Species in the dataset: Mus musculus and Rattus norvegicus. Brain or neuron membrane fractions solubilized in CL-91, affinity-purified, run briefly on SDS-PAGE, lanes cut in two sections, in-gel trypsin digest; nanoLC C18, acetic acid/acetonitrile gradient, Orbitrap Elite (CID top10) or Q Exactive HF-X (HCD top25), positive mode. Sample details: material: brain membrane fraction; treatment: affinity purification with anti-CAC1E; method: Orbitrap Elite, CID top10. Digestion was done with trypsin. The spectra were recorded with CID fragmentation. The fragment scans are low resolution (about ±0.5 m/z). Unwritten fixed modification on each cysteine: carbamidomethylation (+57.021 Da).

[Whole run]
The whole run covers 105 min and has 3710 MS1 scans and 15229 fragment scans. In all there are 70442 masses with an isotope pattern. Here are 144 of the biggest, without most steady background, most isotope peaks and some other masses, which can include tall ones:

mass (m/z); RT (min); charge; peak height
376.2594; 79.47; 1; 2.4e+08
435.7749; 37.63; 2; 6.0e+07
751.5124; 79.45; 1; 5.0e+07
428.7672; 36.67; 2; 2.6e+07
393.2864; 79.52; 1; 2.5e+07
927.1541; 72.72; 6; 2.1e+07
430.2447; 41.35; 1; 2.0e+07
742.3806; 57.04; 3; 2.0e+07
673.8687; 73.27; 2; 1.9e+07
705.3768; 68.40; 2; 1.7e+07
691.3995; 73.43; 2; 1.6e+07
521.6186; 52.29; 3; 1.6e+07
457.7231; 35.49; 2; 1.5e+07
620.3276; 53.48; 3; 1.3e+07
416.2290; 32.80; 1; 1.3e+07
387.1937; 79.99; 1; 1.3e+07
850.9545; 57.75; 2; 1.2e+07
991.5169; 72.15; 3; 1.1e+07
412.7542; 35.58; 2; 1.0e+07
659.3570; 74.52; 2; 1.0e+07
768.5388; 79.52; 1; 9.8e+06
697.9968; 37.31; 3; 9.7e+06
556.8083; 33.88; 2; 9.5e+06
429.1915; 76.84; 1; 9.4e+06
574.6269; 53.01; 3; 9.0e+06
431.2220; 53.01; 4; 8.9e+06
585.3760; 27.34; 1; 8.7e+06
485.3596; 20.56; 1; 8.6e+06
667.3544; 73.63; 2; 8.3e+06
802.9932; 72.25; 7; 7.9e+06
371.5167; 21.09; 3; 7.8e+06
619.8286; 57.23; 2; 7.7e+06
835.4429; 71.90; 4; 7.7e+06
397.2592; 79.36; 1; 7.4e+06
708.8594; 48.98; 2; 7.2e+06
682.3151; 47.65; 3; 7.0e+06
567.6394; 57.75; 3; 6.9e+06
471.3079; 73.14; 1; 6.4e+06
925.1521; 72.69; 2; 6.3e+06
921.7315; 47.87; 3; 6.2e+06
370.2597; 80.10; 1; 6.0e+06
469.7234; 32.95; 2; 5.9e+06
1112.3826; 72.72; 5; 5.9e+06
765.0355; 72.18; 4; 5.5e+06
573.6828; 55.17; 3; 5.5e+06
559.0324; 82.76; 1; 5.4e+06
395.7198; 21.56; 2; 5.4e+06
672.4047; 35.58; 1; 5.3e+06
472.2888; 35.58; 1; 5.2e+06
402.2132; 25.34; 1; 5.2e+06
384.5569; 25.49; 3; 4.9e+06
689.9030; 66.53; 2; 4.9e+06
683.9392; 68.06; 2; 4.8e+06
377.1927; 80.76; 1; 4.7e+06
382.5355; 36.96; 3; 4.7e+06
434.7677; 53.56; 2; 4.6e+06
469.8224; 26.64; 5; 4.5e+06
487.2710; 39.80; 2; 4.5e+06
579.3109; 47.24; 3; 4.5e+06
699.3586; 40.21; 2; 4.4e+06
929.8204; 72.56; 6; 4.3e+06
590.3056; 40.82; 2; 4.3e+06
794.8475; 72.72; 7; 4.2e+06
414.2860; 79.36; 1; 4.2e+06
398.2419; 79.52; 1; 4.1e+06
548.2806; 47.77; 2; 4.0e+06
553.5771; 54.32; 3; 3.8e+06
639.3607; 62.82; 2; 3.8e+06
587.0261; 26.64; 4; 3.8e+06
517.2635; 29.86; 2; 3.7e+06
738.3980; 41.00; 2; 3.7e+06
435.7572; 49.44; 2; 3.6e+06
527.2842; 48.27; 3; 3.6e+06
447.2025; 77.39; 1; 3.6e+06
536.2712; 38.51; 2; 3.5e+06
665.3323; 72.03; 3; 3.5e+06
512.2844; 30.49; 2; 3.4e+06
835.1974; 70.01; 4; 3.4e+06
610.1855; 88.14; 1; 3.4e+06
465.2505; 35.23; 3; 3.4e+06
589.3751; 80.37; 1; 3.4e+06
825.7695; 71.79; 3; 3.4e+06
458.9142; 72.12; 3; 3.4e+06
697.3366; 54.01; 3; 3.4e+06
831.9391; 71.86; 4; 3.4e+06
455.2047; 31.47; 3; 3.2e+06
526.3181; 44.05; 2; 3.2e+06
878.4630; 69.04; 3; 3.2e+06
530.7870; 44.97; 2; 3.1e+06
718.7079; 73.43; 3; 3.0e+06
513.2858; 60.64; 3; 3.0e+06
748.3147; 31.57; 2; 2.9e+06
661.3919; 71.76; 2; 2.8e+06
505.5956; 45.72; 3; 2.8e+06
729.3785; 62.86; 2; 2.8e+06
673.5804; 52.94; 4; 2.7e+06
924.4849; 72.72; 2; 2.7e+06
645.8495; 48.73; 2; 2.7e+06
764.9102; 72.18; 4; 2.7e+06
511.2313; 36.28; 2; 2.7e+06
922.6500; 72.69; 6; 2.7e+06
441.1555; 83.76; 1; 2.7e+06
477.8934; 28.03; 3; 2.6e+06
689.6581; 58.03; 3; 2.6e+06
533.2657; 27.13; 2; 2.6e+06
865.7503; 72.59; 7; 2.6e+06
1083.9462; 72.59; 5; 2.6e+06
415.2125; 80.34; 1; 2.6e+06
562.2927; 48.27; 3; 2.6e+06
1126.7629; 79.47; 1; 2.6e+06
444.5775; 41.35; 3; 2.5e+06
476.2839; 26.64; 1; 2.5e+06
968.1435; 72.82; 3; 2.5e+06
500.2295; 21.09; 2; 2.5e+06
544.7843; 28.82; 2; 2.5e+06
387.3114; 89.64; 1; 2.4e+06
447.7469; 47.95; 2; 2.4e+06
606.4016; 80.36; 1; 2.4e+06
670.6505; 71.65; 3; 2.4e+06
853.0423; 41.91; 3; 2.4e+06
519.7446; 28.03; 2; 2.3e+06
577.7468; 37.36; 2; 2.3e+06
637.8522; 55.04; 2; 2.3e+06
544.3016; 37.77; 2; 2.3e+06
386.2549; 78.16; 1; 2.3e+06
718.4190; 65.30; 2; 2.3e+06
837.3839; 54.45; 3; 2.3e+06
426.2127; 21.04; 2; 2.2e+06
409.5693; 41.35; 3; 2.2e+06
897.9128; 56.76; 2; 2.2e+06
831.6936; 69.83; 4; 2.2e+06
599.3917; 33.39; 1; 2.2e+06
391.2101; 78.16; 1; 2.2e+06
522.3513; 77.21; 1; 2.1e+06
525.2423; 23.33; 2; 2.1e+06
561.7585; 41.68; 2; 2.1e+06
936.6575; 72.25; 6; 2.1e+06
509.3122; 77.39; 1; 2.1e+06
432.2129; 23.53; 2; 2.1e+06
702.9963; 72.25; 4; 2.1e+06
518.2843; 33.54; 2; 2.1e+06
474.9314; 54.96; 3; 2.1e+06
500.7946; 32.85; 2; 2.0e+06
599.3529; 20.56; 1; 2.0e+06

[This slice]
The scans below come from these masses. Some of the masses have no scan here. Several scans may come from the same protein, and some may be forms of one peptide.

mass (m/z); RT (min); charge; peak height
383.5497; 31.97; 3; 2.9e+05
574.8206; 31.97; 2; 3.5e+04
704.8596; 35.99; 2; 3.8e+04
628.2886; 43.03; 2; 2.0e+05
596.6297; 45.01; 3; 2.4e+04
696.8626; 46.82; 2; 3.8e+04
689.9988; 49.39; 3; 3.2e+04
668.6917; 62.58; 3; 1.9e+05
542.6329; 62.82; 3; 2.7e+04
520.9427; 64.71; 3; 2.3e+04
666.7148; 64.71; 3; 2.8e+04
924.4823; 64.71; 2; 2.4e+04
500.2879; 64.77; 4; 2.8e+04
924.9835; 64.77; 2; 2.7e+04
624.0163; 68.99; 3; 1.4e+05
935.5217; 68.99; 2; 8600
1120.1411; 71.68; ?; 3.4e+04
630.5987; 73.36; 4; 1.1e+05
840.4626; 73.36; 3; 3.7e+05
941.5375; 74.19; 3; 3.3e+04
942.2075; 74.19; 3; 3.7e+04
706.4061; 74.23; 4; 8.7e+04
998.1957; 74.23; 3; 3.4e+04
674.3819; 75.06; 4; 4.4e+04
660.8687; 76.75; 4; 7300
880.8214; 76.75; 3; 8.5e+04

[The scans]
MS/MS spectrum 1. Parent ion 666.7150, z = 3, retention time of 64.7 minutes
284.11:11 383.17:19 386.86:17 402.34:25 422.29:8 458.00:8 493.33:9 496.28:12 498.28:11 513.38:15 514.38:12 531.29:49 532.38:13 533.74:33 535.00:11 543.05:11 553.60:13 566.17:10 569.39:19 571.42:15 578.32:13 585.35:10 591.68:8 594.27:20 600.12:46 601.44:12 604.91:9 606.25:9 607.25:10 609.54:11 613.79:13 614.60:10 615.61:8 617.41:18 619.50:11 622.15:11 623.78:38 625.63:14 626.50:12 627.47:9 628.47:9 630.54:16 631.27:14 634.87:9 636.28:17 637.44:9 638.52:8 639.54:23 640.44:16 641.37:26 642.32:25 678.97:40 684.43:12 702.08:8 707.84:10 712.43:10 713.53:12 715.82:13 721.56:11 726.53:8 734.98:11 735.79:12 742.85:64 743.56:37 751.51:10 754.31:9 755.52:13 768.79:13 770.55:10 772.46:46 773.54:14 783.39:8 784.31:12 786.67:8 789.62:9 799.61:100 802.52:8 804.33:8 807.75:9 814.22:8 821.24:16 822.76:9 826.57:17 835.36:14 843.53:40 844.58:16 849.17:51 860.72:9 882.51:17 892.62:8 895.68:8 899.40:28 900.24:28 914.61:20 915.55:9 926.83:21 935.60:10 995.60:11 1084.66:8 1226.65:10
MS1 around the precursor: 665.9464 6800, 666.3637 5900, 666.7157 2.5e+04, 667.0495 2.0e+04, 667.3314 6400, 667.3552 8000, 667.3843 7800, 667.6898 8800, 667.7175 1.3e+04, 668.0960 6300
Peptide call: EATVLKEELAAALQEVRK - 99%
Protein: Catenin alpha-3 (Ctnna3, Q65CL1, Mus musculus)
Peaks accounted for: 284.11 b3-H2O, 383.17 b4-H2O, 402.34 y3, 493.33 y9++, 531.29 y4, 532.38 y4 iso1, 533.74 y14+++ or b10-H2O++, 543.05 b10++, 578.32 b11++, 600.12 y16+++, 613.79 b12++, 623.78 y17+++, 678.97 y12++, 742.85 y13++, 772.46 y6, 773.54 y6 iso1, 799.61 y14++, 843.53 y7, 844.58 y7 iso1, 849.17 y15++, 914.61 y8, 915.55 y8 iso1, 1084.66 b10, 1226.65 b12

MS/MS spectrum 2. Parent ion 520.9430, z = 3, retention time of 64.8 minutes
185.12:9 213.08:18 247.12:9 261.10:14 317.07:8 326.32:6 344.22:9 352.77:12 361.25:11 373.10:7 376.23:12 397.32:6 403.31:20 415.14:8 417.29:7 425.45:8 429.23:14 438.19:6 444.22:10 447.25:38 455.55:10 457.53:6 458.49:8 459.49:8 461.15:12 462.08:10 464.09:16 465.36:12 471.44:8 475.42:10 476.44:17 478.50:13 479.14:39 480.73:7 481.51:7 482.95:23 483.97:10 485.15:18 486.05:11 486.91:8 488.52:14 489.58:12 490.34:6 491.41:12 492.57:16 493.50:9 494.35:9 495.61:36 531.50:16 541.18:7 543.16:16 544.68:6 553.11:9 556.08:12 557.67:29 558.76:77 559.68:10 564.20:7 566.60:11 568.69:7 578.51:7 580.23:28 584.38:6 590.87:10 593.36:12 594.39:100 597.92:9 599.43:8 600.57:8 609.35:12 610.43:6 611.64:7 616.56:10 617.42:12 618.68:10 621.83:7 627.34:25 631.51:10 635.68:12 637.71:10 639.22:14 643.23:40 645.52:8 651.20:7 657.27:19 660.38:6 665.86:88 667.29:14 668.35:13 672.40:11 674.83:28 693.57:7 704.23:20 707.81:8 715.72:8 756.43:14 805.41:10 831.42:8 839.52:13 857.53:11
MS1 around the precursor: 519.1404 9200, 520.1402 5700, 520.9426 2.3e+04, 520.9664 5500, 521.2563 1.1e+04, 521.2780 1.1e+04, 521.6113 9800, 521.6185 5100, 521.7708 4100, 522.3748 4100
Peptide call: IVLVAMETWAADNK - 99%
Protein: Disintegrin and metalloproteinase domain-containing protein 22 (Adam22, Q9R1V6, Mus musculus)
Peaks accounted for: 185.12 a2, 213.08 b2, 261.10 y2, 326.32 b3, 376.23 y3, 403.31 y7++, 429.23 b8++ or y4-H2O, 447.25 y4, 568.69 y10++, 593.36 b11++, 609.35 b6-H2O or y11-H2O++, 627.34 b6, 665.86 y12-H2O++, 674.83 y12++, 704.23 y6, 707.81 b13++, 756.43 b7, 805.41 y7, 857.53 b8

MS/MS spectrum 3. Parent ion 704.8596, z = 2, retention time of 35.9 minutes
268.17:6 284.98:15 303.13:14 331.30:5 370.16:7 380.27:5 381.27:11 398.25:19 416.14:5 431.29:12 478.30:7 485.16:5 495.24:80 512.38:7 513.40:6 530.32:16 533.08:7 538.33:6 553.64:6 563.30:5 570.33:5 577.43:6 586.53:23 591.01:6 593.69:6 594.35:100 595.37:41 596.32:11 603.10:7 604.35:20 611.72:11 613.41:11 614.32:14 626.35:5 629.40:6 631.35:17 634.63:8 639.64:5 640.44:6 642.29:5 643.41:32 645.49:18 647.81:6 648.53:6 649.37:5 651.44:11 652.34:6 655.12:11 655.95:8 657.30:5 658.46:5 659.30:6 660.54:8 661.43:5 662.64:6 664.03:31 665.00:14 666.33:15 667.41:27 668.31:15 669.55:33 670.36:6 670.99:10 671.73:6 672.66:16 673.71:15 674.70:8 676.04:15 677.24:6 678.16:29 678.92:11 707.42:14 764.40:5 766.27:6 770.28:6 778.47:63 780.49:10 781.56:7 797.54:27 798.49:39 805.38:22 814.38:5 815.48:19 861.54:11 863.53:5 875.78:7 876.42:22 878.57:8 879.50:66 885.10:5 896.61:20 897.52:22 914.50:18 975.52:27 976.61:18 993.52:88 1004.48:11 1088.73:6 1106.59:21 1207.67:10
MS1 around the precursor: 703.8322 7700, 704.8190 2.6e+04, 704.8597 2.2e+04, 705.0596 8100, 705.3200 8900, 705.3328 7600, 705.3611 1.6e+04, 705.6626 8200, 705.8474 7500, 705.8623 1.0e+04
Peptide call: SNTLNTAIVNM(ox)SK - 99%
Protein: Catenin alpha-3 (Ctnna3, Q65CL1, Mus musculus)
Peaks accounted for: 303.13 b3, 381.27 y3, 398.25 b4-H2O, 416.14 b4, 478.30 y4-NH3, 495.24 y4, 512.38 b5-H2O, 530.32 b5, 594.35 y5, 595.37 y5 iso1, 604.35 y11++, 613.41 b6-H2O, 614.32 b6-NH3, 631.35 b6, 707.42 y6, 778.47 y7, 797.54 b8-H2O, 815.48 b8, 879.50 y8, 897.52 b9-NH3, 914.50 b9, 975.52 y9-H2O, 976.61 y9-H2O iso1, 993.52 y9, 1106.59 y10, 1207.67 y11

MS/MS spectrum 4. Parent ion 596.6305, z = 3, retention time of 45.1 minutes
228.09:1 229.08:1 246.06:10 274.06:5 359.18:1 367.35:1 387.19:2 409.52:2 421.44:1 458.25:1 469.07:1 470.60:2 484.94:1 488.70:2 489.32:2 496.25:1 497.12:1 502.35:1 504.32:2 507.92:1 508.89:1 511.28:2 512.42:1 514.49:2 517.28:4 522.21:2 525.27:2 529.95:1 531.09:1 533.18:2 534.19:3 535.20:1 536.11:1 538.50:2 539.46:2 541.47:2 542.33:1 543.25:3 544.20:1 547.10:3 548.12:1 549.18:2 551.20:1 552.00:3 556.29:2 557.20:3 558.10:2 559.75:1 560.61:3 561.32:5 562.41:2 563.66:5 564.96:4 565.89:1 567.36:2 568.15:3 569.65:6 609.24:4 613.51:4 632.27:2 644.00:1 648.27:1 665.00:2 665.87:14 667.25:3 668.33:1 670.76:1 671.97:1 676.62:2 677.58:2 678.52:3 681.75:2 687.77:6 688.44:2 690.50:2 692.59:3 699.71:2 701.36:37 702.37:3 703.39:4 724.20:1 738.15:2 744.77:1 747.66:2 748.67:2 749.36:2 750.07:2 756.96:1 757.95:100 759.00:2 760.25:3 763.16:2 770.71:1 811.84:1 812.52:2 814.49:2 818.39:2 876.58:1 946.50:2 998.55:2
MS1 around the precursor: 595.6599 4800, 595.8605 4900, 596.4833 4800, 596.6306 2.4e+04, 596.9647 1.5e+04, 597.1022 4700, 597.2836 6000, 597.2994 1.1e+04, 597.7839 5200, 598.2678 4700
Peptide call: CIIALRDQDADNLDR - 99%
Protein: Catenin alpha-3 (Ctnna3, Q65CL1, Mus musculus)
Peaks accounted for: 246.06 a2, 274.06 b2, 387.19 b3, 517.28 y4, 609.24 y10++, 632.27 y5, 665.87 y11++, 701.36 y12++, 703.39 y6, 757.95 y13++

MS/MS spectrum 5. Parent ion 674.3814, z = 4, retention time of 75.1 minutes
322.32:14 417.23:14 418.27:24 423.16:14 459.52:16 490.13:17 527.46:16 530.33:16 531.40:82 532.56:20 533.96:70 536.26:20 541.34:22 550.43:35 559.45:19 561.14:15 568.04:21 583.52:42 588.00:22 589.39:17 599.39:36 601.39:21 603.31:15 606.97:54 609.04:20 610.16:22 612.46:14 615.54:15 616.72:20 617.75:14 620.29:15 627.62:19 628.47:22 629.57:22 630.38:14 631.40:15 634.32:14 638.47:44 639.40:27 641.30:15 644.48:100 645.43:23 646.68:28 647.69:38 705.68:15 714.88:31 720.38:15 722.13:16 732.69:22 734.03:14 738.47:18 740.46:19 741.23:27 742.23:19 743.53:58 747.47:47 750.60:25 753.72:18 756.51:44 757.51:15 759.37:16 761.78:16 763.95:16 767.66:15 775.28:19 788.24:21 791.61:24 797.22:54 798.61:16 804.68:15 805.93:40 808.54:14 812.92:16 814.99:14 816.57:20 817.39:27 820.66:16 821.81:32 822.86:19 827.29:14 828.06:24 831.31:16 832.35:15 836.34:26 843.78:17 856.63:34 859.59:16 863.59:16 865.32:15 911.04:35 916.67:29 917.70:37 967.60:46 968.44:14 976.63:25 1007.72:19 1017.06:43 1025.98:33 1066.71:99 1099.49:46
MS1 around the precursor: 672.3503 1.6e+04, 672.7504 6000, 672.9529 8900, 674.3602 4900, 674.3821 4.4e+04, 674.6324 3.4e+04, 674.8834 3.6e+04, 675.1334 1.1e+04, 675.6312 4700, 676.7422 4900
Peptide call: AIIDHISDSFLDTTVPLLVLIEAAK - 99%
Protein: Catenin alpha-3 (Ctnna3, Q65CL1, Mus musculus)
Peaks accounted for: 418.27 y4, 531.40 y5, 532.56 y5 iso1, 533.96 y10++, 550.43 b5 or b10++, 583.52 y11++, 606.97 b11++, 644.48 y6, 714.88 b13++, 743.53 y7, 798.61 y15++, 814.99 b15++, 856.63 y8, 976.63 b18++, 1017.06 y19++ or b19-H2O++, 1025.98 b19++, 1066.71 y10, 1099.49 b10

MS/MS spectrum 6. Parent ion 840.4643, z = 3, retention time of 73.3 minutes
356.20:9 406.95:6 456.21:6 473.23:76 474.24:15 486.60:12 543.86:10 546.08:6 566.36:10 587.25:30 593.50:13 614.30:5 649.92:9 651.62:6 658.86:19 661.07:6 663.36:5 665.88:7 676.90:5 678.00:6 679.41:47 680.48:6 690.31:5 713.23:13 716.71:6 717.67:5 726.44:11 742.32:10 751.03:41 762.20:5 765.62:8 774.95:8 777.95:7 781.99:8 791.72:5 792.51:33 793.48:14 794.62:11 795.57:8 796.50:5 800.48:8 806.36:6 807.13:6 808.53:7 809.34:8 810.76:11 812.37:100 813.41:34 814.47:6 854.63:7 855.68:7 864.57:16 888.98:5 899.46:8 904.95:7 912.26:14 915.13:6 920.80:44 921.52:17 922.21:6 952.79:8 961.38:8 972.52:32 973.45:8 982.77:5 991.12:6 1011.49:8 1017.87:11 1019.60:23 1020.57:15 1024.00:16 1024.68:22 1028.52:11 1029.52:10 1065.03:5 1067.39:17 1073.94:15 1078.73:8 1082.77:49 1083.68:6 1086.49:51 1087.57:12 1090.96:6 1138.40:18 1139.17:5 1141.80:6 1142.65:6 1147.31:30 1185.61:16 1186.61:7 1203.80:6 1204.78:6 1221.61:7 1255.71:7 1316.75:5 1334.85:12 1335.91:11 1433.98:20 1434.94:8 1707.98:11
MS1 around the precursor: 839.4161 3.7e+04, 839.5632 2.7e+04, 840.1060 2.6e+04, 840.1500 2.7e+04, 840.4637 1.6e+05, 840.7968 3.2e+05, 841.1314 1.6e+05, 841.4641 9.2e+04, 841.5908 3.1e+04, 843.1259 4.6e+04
Peptide call: LLEPLIIQVTTLVNCPQNPSNR - 99%
Protein: Catenin alpha-3 (Ctnna3, Q65CL1, Mus musculus)
Peaks accounted for: 356.20 b3, 456.21 y4-NH3, 473.23 y4, 474.24 y4 iso1, 543.86 y9++, 566.36 b5, 587.25 y5, 593.50 y10++, 649.92 y11++, 658.86 b12-H2O++, 679.41 b6, 680.48 b6 iso1, 742.32 y13-NH3++ or y13-H2O++, 751.03 y13++, 792.51 b7, 793.48 b7 iso1, 800.48 y14++, 812.37 y7, 813.41 y7 iso1, 854.63 b15++, 864.57 y15++, 920.80 y16++, 972.52 y8, 973.45 y8 iso1, 1019.60 b9, 1020.57 b9 iso1, 1024.00 b18++, 1082.77 y19++, 1086.49 y9, 1087.57 y9 iso1, 1147.31 y20++, 1185.61 y10, 1186.61 y10 iso1, 1221.61 b11, 1334.85 b12, 1335.91 b12 iso1, 1433.98 b13, 1434.94 b13 iso1, 1707.98 b15

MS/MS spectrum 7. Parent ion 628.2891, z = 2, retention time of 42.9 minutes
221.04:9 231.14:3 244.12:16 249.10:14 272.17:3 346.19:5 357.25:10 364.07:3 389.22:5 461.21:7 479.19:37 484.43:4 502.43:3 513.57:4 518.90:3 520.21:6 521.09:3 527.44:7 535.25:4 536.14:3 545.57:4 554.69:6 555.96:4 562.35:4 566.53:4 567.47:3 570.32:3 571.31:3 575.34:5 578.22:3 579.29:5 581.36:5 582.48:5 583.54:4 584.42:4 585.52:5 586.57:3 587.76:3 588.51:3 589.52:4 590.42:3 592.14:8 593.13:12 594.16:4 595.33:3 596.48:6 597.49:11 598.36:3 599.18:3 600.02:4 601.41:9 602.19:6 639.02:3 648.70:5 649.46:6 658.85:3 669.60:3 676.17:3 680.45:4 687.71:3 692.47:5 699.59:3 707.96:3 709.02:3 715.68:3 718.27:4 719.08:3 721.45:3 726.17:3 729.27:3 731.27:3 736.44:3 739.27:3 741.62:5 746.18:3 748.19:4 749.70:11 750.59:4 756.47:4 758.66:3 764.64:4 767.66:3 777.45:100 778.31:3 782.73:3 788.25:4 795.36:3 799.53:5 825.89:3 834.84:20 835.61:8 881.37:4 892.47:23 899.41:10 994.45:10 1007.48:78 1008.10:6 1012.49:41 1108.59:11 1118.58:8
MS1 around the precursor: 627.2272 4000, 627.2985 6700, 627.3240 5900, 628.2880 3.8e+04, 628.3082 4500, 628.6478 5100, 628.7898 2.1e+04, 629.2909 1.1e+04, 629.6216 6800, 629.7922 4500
Peptide call: FTDDPCYLPK - 99%
Protein: Catenin alpha-3 (Ctnna3, Q65CL1, Mus musculus)
Peaks accounted for: 221.04 a2, 231.14 b2-H2O, 244.12 y2, 249.10 b2, 346.19 b3-H2O, 357.25 y3, 364.07 b3, 461.21 b4-H2O, 479.19 b4, 520.21 y4, 680.45 y5, 718.27 b6-H2O, 777.45 y6, 778.31 y6 iso1, 881.37 b7-H2O, 892.47 y7, 899.41 b7, 994.45 b8-H2O, 1007.48 y8, 1012.49 b8, 1108.59 y9

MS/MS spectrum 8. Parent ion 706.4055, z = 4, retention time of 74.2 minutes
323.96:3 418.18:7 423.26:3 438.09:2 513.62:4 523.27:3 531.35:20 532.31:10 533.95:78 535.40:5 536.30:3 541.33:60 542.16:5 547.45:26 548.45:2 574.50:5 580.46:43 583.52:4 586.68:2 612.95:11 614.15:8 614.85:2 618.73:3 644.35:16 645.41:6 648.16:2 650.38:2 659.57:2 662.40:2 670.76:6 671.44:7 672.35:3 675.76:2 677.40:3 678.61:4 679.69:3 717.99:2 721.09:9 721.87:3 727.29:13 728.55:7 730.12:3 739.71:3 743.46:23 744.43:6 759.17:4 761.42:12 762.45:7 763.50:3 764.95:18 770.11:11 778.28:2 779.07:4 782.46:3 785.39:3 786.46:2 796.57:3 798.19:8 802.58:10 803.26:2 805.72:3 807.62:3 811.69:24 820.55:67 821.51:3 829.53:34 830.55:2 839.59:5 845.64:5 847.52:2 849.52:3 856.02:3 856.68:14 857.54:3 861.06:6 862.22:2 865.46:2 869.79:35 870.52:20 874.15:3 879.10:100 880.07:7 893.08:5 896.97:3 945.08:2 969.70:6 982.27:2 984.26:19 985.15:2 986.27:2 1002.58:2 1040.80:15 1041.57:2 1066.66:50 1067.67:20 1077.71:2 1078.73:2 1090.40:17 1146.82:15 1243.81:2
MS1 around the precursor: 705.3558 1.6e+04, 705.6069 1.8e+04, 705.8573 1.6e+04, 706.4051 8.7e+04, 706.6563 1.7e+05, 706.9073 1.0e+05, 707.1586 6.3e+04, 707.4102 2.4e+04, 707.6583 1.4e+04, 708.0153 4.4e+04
Against scan 5, this peptide measures about 128.10 Da heavier. Recurring here: scan 5's y4, y5, y6, y7, y8, y10 and y10++. Moved by the same mass, divided by the ion's charge: that scan's b15++ to 879.10 (b16++ here), b18++ to 1040.80 (b19++ here), b19++ to 1090.40 (b20++ here).
Peptide call: KAIIDHISDSFLDTTVPLLVLIEAAK - 99%
Protein: Catenin alpha-3 (Ctnna3, Q65CL1, Mus musculus)
Peaks accounted for: 418.18 y4, 523.27 b5-H2O, 531.35 y5, 533.95 y10++, 541.33 b5, 542.16 b5 iso1, 644.35 y6, 645.41 y6 iso1, 727.29 b20+++, 743.46 y7, 744.43 y7 iso1, 761.42 y21+++, 764.95 b21+++, 770.11 b14-H2O++, 802.58 b22+++, 820.55 b15-H2O++, 829.53 b15++, 856.68 y8, 857.54 y8 iso1, 879.10 b16++, 969.70 y9, 984.26 b18++, 1040.80 b19++, 1066.66 y10, 1067.67 y10 iso1, 1090.40 b20++, 1146.82 b21++

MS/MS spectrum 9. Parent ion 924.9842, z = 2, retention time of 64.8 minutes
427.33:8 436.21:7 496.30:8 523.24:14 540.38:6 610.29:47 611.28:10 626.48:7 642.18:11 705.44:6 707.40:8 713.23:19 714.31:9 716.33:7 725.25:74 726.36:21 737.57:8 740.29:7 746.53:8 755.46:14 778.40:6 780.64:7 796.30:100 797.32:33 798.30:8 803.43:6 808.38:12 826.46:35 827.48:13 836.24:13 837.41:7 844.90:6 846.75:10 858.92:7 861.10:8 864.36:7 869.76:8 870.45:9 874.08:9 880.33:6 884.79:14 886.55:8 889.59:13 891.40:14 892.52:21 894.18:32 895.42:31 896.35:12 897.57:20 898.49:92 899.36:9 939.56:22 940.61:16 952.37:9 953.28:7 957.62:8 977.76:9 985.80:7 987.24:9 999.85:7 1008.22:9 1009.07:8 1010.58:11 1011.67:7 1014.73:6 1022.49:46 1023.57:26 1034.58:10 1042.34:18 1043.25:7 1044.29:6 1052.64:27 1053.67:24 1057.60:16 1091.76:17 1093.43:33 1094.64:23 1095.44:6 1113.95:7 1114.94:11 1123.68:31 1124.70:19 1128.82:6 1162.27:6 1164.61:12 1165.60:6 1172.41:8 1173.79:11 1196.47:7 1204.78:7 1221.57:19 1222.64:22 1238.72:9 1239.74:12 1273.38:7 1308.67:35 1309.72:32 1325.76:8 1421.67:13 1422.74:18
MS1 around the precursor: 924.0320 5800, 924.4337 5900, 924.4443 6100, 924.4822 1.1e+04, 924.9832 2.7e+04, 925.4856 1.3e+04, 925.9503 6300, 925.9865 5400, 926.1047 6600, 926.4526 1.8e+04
Peptide call: LEAIISGAALLADSSCTR selected as M+1 - 99%
Protein: Catenin alpha-3 (Ctnna3, Q65CL1, Mus musculus)
Peaks accounted for: 427.33 b4, 436.21 y3, 523.24 y4, 540.38 b5, 610.29 y5, 611.28 y5 iso1, 725.25 y6, 726.36 y6 iso1, 755.46 b8, 778.40 y7-H2O, 796.30 y7, 797.32 y7 iso1, 803.43 y16++, 808.38 b9-H2O, 826.46 b9, 827.48 b9 iso1, 891.40 y8-H2O, 939.56 b10, 940.61 b10 iso1, 1022.49 y9, 1023.57 y9 iso1, 1034.58 b11-H2O, 1052.64 b11, 1093.43 y10, 1123.68 b12, 1124.70 b12 iso1, 1164.61 y11, 1165.60 y11 iso1, 1221.57 y12, 1238.72 b13, 1308.67 y13, 1309.72 y13 iso1, 1325.76 b14, 1421.67 y14

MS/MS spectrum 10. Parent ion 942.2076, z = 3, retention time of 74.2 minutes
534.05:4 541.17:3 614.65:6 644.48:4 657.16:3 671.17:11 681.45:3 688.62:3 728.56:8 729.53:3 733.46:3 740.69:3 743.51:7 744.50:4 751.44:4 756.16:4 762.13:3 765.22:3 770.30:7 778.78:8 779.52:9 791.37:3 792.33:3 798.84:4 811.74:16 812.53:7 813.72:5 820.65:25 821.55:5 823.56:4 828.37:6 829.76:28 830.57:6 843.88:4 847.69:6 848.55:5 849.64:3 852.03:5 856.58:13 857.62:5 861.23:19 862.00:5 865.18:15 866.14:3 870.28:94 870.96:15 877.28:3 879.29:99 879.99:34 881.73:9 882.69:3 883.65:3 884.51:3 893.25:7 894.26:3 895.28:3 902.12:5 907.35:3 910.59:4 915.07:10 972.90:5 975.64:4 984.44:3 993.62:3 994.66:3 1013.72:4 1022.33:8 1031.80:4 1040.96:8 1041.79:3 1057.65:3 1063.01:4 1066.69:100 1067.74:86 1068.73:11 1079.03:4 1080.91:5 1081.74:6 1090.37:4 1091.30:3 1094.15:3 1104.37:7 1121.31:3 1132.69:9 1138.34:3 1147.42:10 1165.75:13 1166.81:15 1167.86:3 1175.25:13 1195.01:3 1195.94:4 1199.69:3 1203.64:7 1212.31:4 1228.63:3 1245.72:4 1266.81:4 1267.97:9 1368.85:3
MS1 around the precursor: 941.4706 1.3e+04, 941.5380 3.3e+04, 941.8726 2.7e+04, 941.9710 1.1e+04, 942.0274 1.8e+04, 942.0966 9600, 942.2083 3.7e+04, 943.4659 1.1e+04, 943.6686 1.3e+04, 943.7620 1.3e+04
Peptide call: KAIIDHISDSFLDTTVPLLVLIEAAK selected as M+2 - 99%
Protein: Catenin alpha-3 (Ctnna3, Q65CL1, Mus musculus)
Peaks accounted for: 644.48 y6, 671.17 b12++, 728.56 b13++, 743.51 y7, 744.50 y7 iso1, 778.78 b14++, 820.65 b15-H2O++, 829.76 b15++, 856.58 y8, 857.62 y8 iso1, 870.28 b16-H2O++, 879.29 b16++, 993.62 b9, 1066.69 y10, 1067.74 y10 iso1, 1132.69 y21-H2O++, 1165.75 y11, 1266.81 y12, 1267.97 b23++

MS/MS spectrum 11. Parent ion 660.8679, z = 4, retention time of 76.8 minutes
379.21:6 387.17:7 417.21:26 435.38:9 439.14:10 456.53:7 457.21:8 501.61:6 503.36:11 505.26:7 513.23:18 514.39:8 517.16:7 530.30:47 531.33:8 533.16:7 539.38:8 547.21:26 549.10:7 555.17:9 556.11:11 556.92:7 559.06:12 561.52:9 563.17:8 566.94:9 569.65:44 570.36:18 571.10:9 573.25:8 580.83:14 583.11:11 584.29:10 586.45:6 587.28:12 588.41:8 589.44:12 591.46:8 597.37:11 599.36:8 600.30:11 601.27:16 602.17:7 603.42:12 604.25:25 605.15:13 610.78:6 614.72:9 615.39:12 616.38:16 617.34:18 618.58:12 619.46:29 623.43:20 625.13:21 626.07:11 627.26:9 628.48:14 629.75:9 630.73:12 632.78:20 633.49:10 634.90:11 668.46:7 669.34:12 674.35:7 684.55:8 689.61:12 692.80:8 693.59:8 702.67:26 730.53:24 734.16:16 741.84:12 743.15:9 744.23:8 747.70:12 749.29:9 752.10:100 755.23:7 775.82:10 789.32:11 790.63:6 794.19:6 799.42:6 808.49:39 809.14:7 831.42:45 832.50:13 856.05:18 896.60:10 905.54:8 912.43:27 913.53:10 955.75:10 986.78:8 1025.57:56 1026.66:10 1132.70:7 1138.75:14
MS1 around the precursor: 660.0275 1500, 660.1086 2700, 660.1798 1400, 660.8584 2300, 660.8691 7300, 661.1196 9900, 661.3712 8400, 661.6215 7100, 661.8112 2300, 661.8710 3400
Peptide call: AEIQNLGGELIVSALDSVTSLIQAAK - 90%
Protein: Catenin alpha-3 (Ctnna3, Q65CL1, Mus musculus)
Peaks accounted for: 417.21 y4, 530.30 y5, 531.33 y5 iso1, 669.34 b6, 702.67 y14++, 730.53 y7, 752.10 y15++, 808.49 y16++, 831.42 y8, 832.50 y8 iso1, 856.05 b17++ or y17-H2O++, 905.54 b18++, 912.43 b9, 913.53 b9 iso1, 986.78 y20++, 1025.57 b10, 1026.66 b10 iso1, 1132.70 y11, 1138.75 b11

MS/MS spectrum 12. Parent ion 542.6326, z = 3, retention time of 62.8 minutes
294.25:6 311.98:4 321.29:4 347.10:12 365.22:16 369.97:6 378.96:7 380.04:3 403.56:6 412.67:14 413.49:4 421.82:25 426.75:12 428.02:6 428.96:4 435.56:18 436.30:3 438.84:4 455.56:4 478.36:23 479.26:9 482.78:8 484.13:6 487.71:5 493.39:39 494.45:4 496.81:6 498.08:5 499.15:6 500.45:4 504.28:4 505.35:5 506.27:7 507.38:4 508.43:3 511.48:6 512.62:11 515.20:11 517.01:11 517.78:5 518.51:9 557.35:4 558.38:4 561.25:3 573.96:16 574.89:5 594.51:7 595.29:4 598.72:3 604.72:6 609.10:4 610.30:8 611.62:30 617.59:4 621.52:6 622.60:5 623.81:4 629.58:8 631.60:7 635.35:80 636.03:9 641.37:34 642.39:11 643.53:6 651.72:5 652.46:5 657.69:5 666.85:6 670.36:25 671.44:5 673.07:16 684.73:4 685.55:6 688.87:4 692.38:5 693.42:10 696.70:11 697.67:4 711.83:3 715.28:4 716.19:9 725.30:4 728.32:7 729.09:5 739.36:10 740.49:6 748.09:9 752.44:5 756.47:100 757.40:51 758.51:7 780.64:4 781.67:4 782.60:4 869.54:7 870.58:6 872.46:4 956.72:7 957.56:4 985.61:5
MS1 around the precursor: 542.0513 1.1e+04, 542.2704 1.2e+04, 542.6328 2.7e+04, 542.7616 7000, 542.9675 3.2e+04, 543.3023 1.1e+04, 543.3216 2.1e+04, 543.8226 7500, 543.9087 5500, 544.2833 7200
Peptide call: LGKELESLDYLAFK - 99%
Protein: Catenin alpha-3 (Ctnna3, Q65CL1, Mus musculus)
Peaks accounted for: 294.25 y2, 365.22 y3, 435.56 y7++ or b8++, 478.36 y4, 479.26 y4 iso1, 493.39 b9++, 641.37 y5, 670.36 b6, 671.44 b6 iso1, 739.36 y6-NH3 or b7-H2O, 748.09 y13-H2O++, 756.47 y6, 869.54 y7, 985.61 b9

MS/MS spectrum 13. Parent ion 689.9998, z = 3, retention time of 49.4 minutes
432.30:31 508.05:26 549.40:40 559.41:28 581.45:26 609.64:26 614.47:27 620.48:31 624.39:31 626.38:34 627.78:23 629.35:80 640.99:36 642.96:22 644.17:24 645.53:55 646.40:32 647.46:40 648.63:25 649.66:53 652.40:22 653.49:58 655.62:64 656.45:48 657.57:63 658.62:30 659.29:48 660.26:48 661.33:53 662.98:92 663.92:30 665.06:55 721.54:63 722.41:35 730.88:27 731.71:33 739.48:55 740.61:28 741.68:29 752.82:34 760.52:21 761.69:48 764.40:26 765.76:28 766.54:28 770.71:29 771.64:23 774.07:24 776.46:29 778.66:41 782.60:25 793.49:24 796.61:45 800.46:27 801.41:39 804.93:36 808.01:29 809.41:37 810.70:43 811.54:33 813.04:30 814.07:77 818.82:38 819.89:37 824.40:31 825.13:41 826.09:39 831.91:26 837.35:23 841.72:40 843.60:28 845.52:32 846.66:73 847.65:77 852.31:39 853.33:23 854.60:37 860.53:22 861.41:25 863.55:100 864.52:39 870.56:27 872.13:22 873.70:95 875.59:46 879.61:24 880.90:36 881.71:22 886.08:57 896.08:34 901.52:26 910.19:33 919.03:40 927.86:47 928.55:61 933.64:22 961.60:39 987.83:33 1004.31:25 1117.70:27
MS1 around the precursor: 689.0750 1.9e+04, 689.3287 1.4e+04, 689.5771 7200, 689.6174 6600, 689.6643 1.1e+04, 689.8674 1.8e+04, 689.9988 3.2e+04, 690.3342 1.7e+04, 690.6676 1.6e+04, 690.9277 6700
Peptide call: LVEVANLACSM(ox)STNEDGIK selected as M+1 - 99%
Protein: Catenin alpha-3 (Ctnna3, Q65CL1, Mus musculus)
Peaks accounted for: 432.30 y4, 549.40 y10++, 626.38 b6, 629.35 y11++, 665.06 y12++, 721.54 y13++, 739.48 b7, 740.61 b7 iso1, 776.46 y7, 778.66 y14++, 793.49 b8-NH3, 814.07 y15++, 863.55 y8 or y16++, 927.86 y17++

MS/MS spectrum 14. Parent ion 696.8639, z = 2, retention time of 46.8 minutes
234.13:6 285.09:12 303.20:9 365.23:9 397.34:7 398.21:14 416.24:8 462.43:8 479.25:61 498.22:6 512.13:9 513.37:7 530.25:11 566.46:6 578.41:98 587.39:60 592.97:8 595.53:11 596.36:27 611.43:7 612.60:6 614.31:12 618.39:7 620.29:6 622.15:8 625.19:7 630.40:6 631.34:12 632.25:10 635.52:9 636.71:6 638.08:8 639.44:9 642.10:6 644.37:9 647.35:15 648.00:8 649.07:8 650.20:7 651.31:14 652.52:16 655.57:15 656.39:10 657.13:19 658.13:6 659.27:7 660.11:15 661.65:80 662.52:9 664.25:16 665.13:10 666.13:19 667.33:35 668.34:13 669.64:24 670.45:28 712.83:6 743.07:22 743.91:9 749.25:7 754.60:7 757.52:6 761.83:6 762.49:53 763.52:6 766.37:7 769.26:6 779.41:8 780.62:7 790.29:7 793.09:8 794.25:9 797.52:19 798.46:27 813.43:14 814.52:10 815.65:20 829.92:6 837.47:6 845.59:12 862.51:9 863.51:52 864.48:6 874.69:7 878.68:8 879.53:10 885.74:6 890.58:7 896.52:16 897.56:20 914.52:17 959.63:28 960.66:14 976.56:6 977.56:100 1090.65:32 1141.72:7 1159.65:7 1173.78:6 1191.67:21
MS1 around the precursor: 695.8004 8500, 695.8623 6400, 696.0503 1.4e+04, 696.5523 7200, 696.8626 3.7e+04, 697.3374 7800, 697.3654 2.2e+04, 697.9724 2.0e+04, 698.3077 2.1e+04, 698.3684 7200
Compared with scan 3, this peptide measures about 15.99 Da lighter. The peaks in common include scan 3's b3, b4, b5, b6 and b9. Shifted by that mass: that scan's y3 to 365.23, y4 to 479.25, y5 to 578.41, y7 to 762.49, y8 to 863.51.
Peptide call: SNTLNTAIVNMSK - 99%
Protein: Catenin alpha-3 (Ctnna3, Q65CL1, Mus musculus)
Peaks accounted for: 234.13 y2, 285.09 b3-H2O, 303.20 b3, 365.23 y3, 398.21 b4-H2O, 416.24 b4, 479.25 y4, 530.25 b5, 578.41 y5, 587.39 y11-H2O++, 596.36 y11++, 614.31 b6-NH3, 631.34 b6, 762.49 y7, 763.52 y7 iso1, 797.52 b8-H2O, 798.46 b8-NH3, 863.51 y8, 864.48 y8 iso1, 896.52 b9-H2O, 897.56 b9-NH3, 914.52 b9, 977.56 y9, 1090.65 y10, 1141.72 b11-H2O, 1159.65 b11, 1191.67 y11

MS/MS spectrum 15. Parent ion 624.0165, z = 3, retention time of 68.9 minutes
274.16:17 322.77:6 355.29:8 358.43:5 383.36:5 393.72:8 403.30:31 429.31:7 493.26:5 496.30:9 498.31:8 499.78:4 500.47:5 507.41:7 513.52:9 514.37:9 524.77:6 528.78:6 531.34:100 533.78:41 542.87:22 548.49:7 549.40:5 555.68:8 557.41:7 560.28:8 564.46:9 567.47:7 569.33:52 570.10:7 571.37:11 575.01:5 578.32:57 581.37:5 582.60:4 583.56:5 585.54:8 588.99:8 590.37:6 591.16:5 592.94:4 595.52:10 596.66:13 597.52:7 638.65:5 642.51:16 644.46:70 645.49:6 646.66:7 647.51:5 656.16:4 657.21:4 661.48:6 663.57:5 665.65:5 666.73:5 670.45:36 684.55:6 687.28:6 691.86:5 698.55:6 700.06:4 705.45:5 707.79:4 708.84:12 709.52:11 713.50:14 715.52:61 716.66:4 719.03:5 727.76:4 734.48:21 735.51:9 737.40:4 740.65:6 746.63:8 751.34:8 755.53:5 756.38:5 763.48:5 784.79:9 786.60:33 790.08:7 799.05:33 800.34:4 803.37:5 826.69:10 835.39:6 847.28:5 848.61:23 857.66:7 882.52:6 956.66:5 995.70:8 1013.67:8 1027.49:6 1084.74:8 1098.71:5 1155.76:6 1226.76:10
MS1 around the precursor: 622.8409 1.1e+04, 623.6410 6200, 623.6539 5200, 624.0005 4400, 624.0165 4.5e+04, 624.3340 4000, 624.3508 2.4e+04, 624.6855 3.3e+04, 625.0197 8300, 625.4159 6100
Compared with scan 1, this peptide measures about 128.10 Da lighter. Recurring here: that scan's b10, b10++, b11++ and b12. Shifted by that mass, divided by the ion's charge: scan 1's y4 to 403.30 (y3 here), y6 to 644.46 (y5 here), y7 to 715.52 (y6 here), y8 to 786.60 (y7 here), y9++ to 429.31 (y8++ here).
Peptide call: EATVLKEELAAALQEVR - 99%
Protein: Catenin alpha-3 (Ctnna3, Q65CL1, Mus musculus)
Peaks accounted for: 274.16 y2 or a3, 403.30 y3, 429.31 y8++, 496.30 b5-H2O, 498.31 b9-H2O++, 507.41 b9++, 514.37 b5, 531.34 y4, 533.78 b10-H2O++, 542.87 b10++, 569.33 b11-H2O++, 578.32 b11++, 642.51 b6, 644.46 y5, 645.49 y5 iso1, 670.45 b13++, 715.52 y6, 716.66 y6 iso1, 734.48 b14++, 786.60 y7, 799.05 b15++, 826.69 y15-H2O++, 848.61 b16++, 857.66 y8, 882.52 b8-H2O, 995.70 b9-H2O, 1013.67 b9, 1084.74 b10, 1155.76 b11, 1226.76 b12

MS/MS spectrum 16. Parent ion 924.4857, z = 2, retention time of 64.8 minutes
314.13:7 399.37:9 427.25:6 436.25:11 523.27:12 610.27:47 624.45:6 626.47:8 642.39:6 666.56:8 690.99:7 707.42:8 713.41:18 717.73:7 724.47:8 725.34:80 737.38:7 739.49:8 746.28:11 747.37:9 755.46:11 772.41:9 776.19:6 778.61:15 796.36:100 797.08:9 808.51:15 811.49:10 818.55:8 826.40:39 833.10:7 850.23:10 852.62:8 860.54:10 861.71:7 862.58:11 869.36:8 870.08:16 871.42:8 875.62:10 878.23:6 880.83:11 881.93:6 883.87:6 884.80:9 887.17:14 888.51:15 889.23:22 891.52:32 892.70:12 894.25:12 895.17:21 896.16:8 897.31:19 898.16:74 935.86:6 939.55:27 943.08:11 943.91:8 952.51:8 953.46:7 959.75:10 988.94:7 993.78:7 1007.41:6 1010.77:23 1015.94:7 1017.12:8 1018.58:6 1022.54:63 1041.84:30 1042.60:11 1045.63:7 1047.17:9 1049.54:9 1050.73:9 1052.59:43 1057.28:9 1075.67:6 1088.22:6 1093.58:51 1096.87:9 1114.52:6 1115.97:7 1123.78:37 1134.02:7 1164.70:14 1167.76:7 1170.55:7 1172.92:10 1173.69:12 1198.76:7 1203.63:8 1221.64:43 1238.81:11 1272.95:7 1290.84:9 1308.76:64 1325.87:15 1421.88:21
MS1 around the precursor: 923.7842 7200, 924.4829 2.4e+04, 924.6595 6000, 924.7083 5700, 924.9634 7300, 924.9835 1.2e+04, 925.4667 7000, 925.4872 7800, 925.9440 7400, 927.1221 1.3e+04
Peptide call: LEAIISGAALLADSSCTR - 99%
Protein: Catenin alpha-3 (Ctnna3, Q65CL1, Mus musculus)
Peaks accounted for: 314.13 b3, 399.37 a4, 427.25 b4, 436.25 y3, 523.27 y4, 610.27 y5, 666.56 b7-H2O, 707.42 y6-H2O, 725.34 y6, 737.38 b8-H2O, 755.46 b8, 796.36 y7, 808.51 b9-H2O, 826.40 b9, 939.55 b10, 1022.54 y9, 1052.59 b11, 1075.67 y10-H2O, 1093.58 y10, 1123.78 b12, 1164.70 y11, 1203.63 y12-H2O, 1221.64 y12, 1238.81 b13, 1308.76 y13, 1325.87 b14, 1421.88 y14

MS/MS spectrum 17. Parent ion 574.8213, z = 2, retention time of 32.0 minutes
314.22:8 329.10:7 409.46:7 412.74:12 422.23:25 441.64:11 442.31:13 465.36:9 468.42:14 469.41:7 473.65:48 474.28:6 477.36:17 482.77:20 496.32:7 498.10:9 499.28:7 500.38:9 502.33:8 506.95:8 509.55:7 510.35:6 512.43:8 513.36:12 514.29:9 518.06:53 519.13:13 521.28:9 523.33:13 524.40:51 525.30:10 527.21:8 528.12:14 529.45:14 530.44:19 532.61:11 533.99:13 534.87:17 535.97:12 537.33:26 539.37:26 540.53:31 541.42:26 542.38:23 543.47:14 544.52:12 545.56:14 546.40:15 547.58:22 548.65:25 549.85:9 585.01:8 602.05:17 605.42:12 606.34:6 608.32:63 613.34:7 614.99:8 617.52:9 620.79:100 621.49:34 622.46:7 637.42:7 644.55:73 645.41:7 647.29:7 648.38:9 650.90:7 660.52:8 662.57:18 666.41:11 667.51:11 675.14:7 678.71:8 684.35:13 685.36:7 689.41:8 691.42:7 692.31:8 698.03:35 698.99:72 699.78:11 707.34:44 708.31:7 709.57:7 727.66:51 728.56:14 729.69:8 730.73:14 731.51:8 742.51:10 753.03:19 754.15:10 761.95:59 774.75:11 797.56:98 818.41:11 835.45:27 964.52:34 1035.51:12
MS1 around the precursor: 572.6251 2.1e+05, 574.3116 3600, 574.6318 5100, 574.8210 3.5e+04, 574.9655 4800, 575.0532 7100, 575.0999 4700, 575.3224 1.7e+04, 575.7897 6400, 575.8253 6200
Peptide call: IAEQVADFKK - 99%
Protein: Catenin alpha-3 (Ctnna3, Q65CL1, Mus musculus)
Peaks accounted for: 314.22 b3, 422.23 y3, 442.31 b4, 482.77 y8++, 523.33 b5-H2O, 537.33 y4, 608.32 y5, 689.41 y6-H2O, 707.34 y6, 708.31 y6 iso1, 818.41 y7-NH3, 835.45 y7, 964.52 y8, 1035.51 y9

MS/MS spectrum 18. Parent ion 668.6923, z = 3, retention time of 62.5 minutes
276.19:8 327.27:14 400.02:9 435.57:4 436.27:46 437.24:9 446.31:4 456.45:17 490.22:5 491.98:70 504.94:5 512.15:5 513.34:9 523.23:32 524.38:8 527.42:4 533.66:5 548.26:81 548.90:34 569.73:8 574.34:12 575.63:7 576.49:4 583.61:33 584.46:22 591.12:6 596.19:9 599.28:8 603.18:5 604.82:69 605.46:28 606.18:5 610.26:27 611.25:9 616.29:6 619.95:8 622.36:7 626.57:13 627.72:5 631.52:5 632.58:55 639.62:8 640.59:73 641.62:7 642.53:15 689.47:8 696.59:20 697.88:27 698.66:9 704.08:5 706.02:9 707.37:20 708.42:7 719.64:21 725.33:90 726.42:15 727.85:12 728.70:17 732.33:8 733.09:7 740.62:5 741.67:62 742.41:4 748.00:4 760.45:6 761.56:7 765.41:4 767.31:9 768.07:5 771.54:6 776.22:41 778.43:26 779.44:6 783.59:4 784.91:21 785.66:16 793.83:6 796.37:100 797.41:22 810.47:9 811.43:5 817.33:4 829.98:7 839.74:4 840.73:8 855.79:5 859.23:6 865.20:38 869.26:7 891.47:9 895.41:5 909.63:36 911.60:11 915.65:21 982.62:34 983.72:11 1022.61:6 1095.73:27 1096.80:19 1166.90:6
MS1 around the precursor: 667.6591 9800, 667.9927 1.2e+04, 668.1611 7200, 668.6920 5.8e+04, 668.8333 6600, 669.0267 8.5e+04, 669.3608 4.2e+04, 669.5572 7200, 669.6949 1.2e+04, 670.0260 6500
Against scan 16, the neutral mass is about 156.10 Da heavier. Recurring here: that scan's y3, y4, y5, y6, y7 and y9. Moved by the same mass: that scan's b8 to 911.60 (b9 here), b9 to 982.62 (b10 here), b10 to 1095.73 (b11 here).
Peptide call: RLEAIISGAALLADSSCTR - 99%
Protein: Catenin alpha-3 (Ctnna3, Q65CL1, Mus musculus)
Peaks accounted for: 276.19 y2, 436.27 y3, 437.24 y3 iso1, 456.45 b9++, 491.98 b10++, 523.23 y4, 524.38 y4 iso1, 548.26 b11++, 604.82 b12++, 610.26 y5, 611.25 y5 iso1, 640.59 b13++, 696.59 b6, 697.88 b14++, 707.37 y6-H2O, 708.42 y6-H2O iso1, 725.33 y6, 726.42 y6 iso1, 741.67 b15++, 776.22 b16-H2O++, 778.43 y7-H2O, 783.59 b7, 784.91 b16++, 796.37 y7, 797.41 y7 iso1, 865.20 b17++, 891.47 y8-H2O, 909.63 y8, 911.60 b9, 915.65 b18++ or y18-H2O++, 982.62 b10, 983.72 b10 iso1, 1022.61 y9, 1095.73 b11, 1096.80 b11 iso1

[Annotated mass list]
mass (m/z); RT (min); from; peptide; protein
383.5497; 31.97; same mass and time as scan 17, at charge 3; IAEQVADFKK; Ctnna3
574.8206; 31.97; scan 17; IAEQVADFKK; Ctnna3
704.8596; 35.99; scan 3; SNTLNTAIVNM(ox)SK; Ctnna3
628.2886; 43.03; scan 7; FTDDPCYLPK; Ctnna3
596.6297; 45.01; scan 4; CIIALRDQDADNLDR; Ctnna3
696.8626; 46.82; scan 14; SNTLNTAIVNMSK; Ctnna3
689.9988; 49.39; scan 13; LVEVANLACSM(ox)STNEDGIK selected as M+1; Ctnna3
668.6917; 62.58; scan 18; RLEAIISGAALLADSSCTR; Ctnna3
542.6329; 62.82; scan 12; LGKELESLDYLAFK; Ctnna3
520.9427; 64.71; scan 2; IVLVAMETWAADNK; Adam22
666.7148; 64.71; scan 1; EATVLKEELAAALQEVRK; Ctnna3
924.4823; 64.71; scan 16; LEAIISGAALLADSSCTR; Ctnna3
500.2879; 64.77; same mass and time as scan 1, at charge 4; EATVLKEELAAALQEVRK; Ctnna3
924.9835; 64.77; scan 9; LEAIISGAALLADSSCTR selected as M+1; Ctnna3
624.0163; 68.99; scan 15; EATVLKEELAAALQEVR; Ctnna3
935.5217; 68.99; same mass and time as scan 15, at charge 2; EATVLKEELAAALQEVR; Ctnna3
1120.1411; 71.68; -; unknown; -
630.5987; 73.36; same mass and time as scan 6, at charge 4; LLEPLIIQVTTLVNCPQNPSNR; Ctnna3
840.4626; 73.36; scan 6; LLEPLIIQVTTLVNCPQNPSNR; Ctnna3
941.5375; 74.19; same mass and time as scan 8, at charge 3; KAIIDHISDSFLDTTVPLLVLIEAAK; Ctnna3
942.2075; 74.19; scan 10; KAIIDHISDSFLDTTVPLLVLIEAAK selected as M+2; Ctnna3
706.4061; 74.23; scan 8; KAIIDHISDSFLDTTVPLLVLIEAAK; Ctnna3
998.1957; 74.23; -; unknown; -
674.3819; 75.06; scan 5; AIIDHISDSFLDTTVPLLVLIEAAK; Ctnna3
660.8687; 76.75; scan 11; AEIQNLGGELIVSALDSVTSLIQAAK; Ctnna3
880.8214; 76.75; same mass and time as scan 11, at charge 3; AEIQNLGGELIVSALDSVTSLIQAAK; Ctnna3

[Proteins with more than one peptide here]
- Scans 1, 3, 4, 5, 6, 7, 8, 9, 10, 11, 12, 13, 14, 15, 16, 17 and 18: 14 peptides of Catenin alpha-3 (Ctnna3, Q65CL1, Mus musculus). These scans cover residues 26-47, 79-96, 108-117, 177-190, 303-321, 356-368, 379-404, 425-443, 521-535, 673-682 and 787-812 of its 895 residues.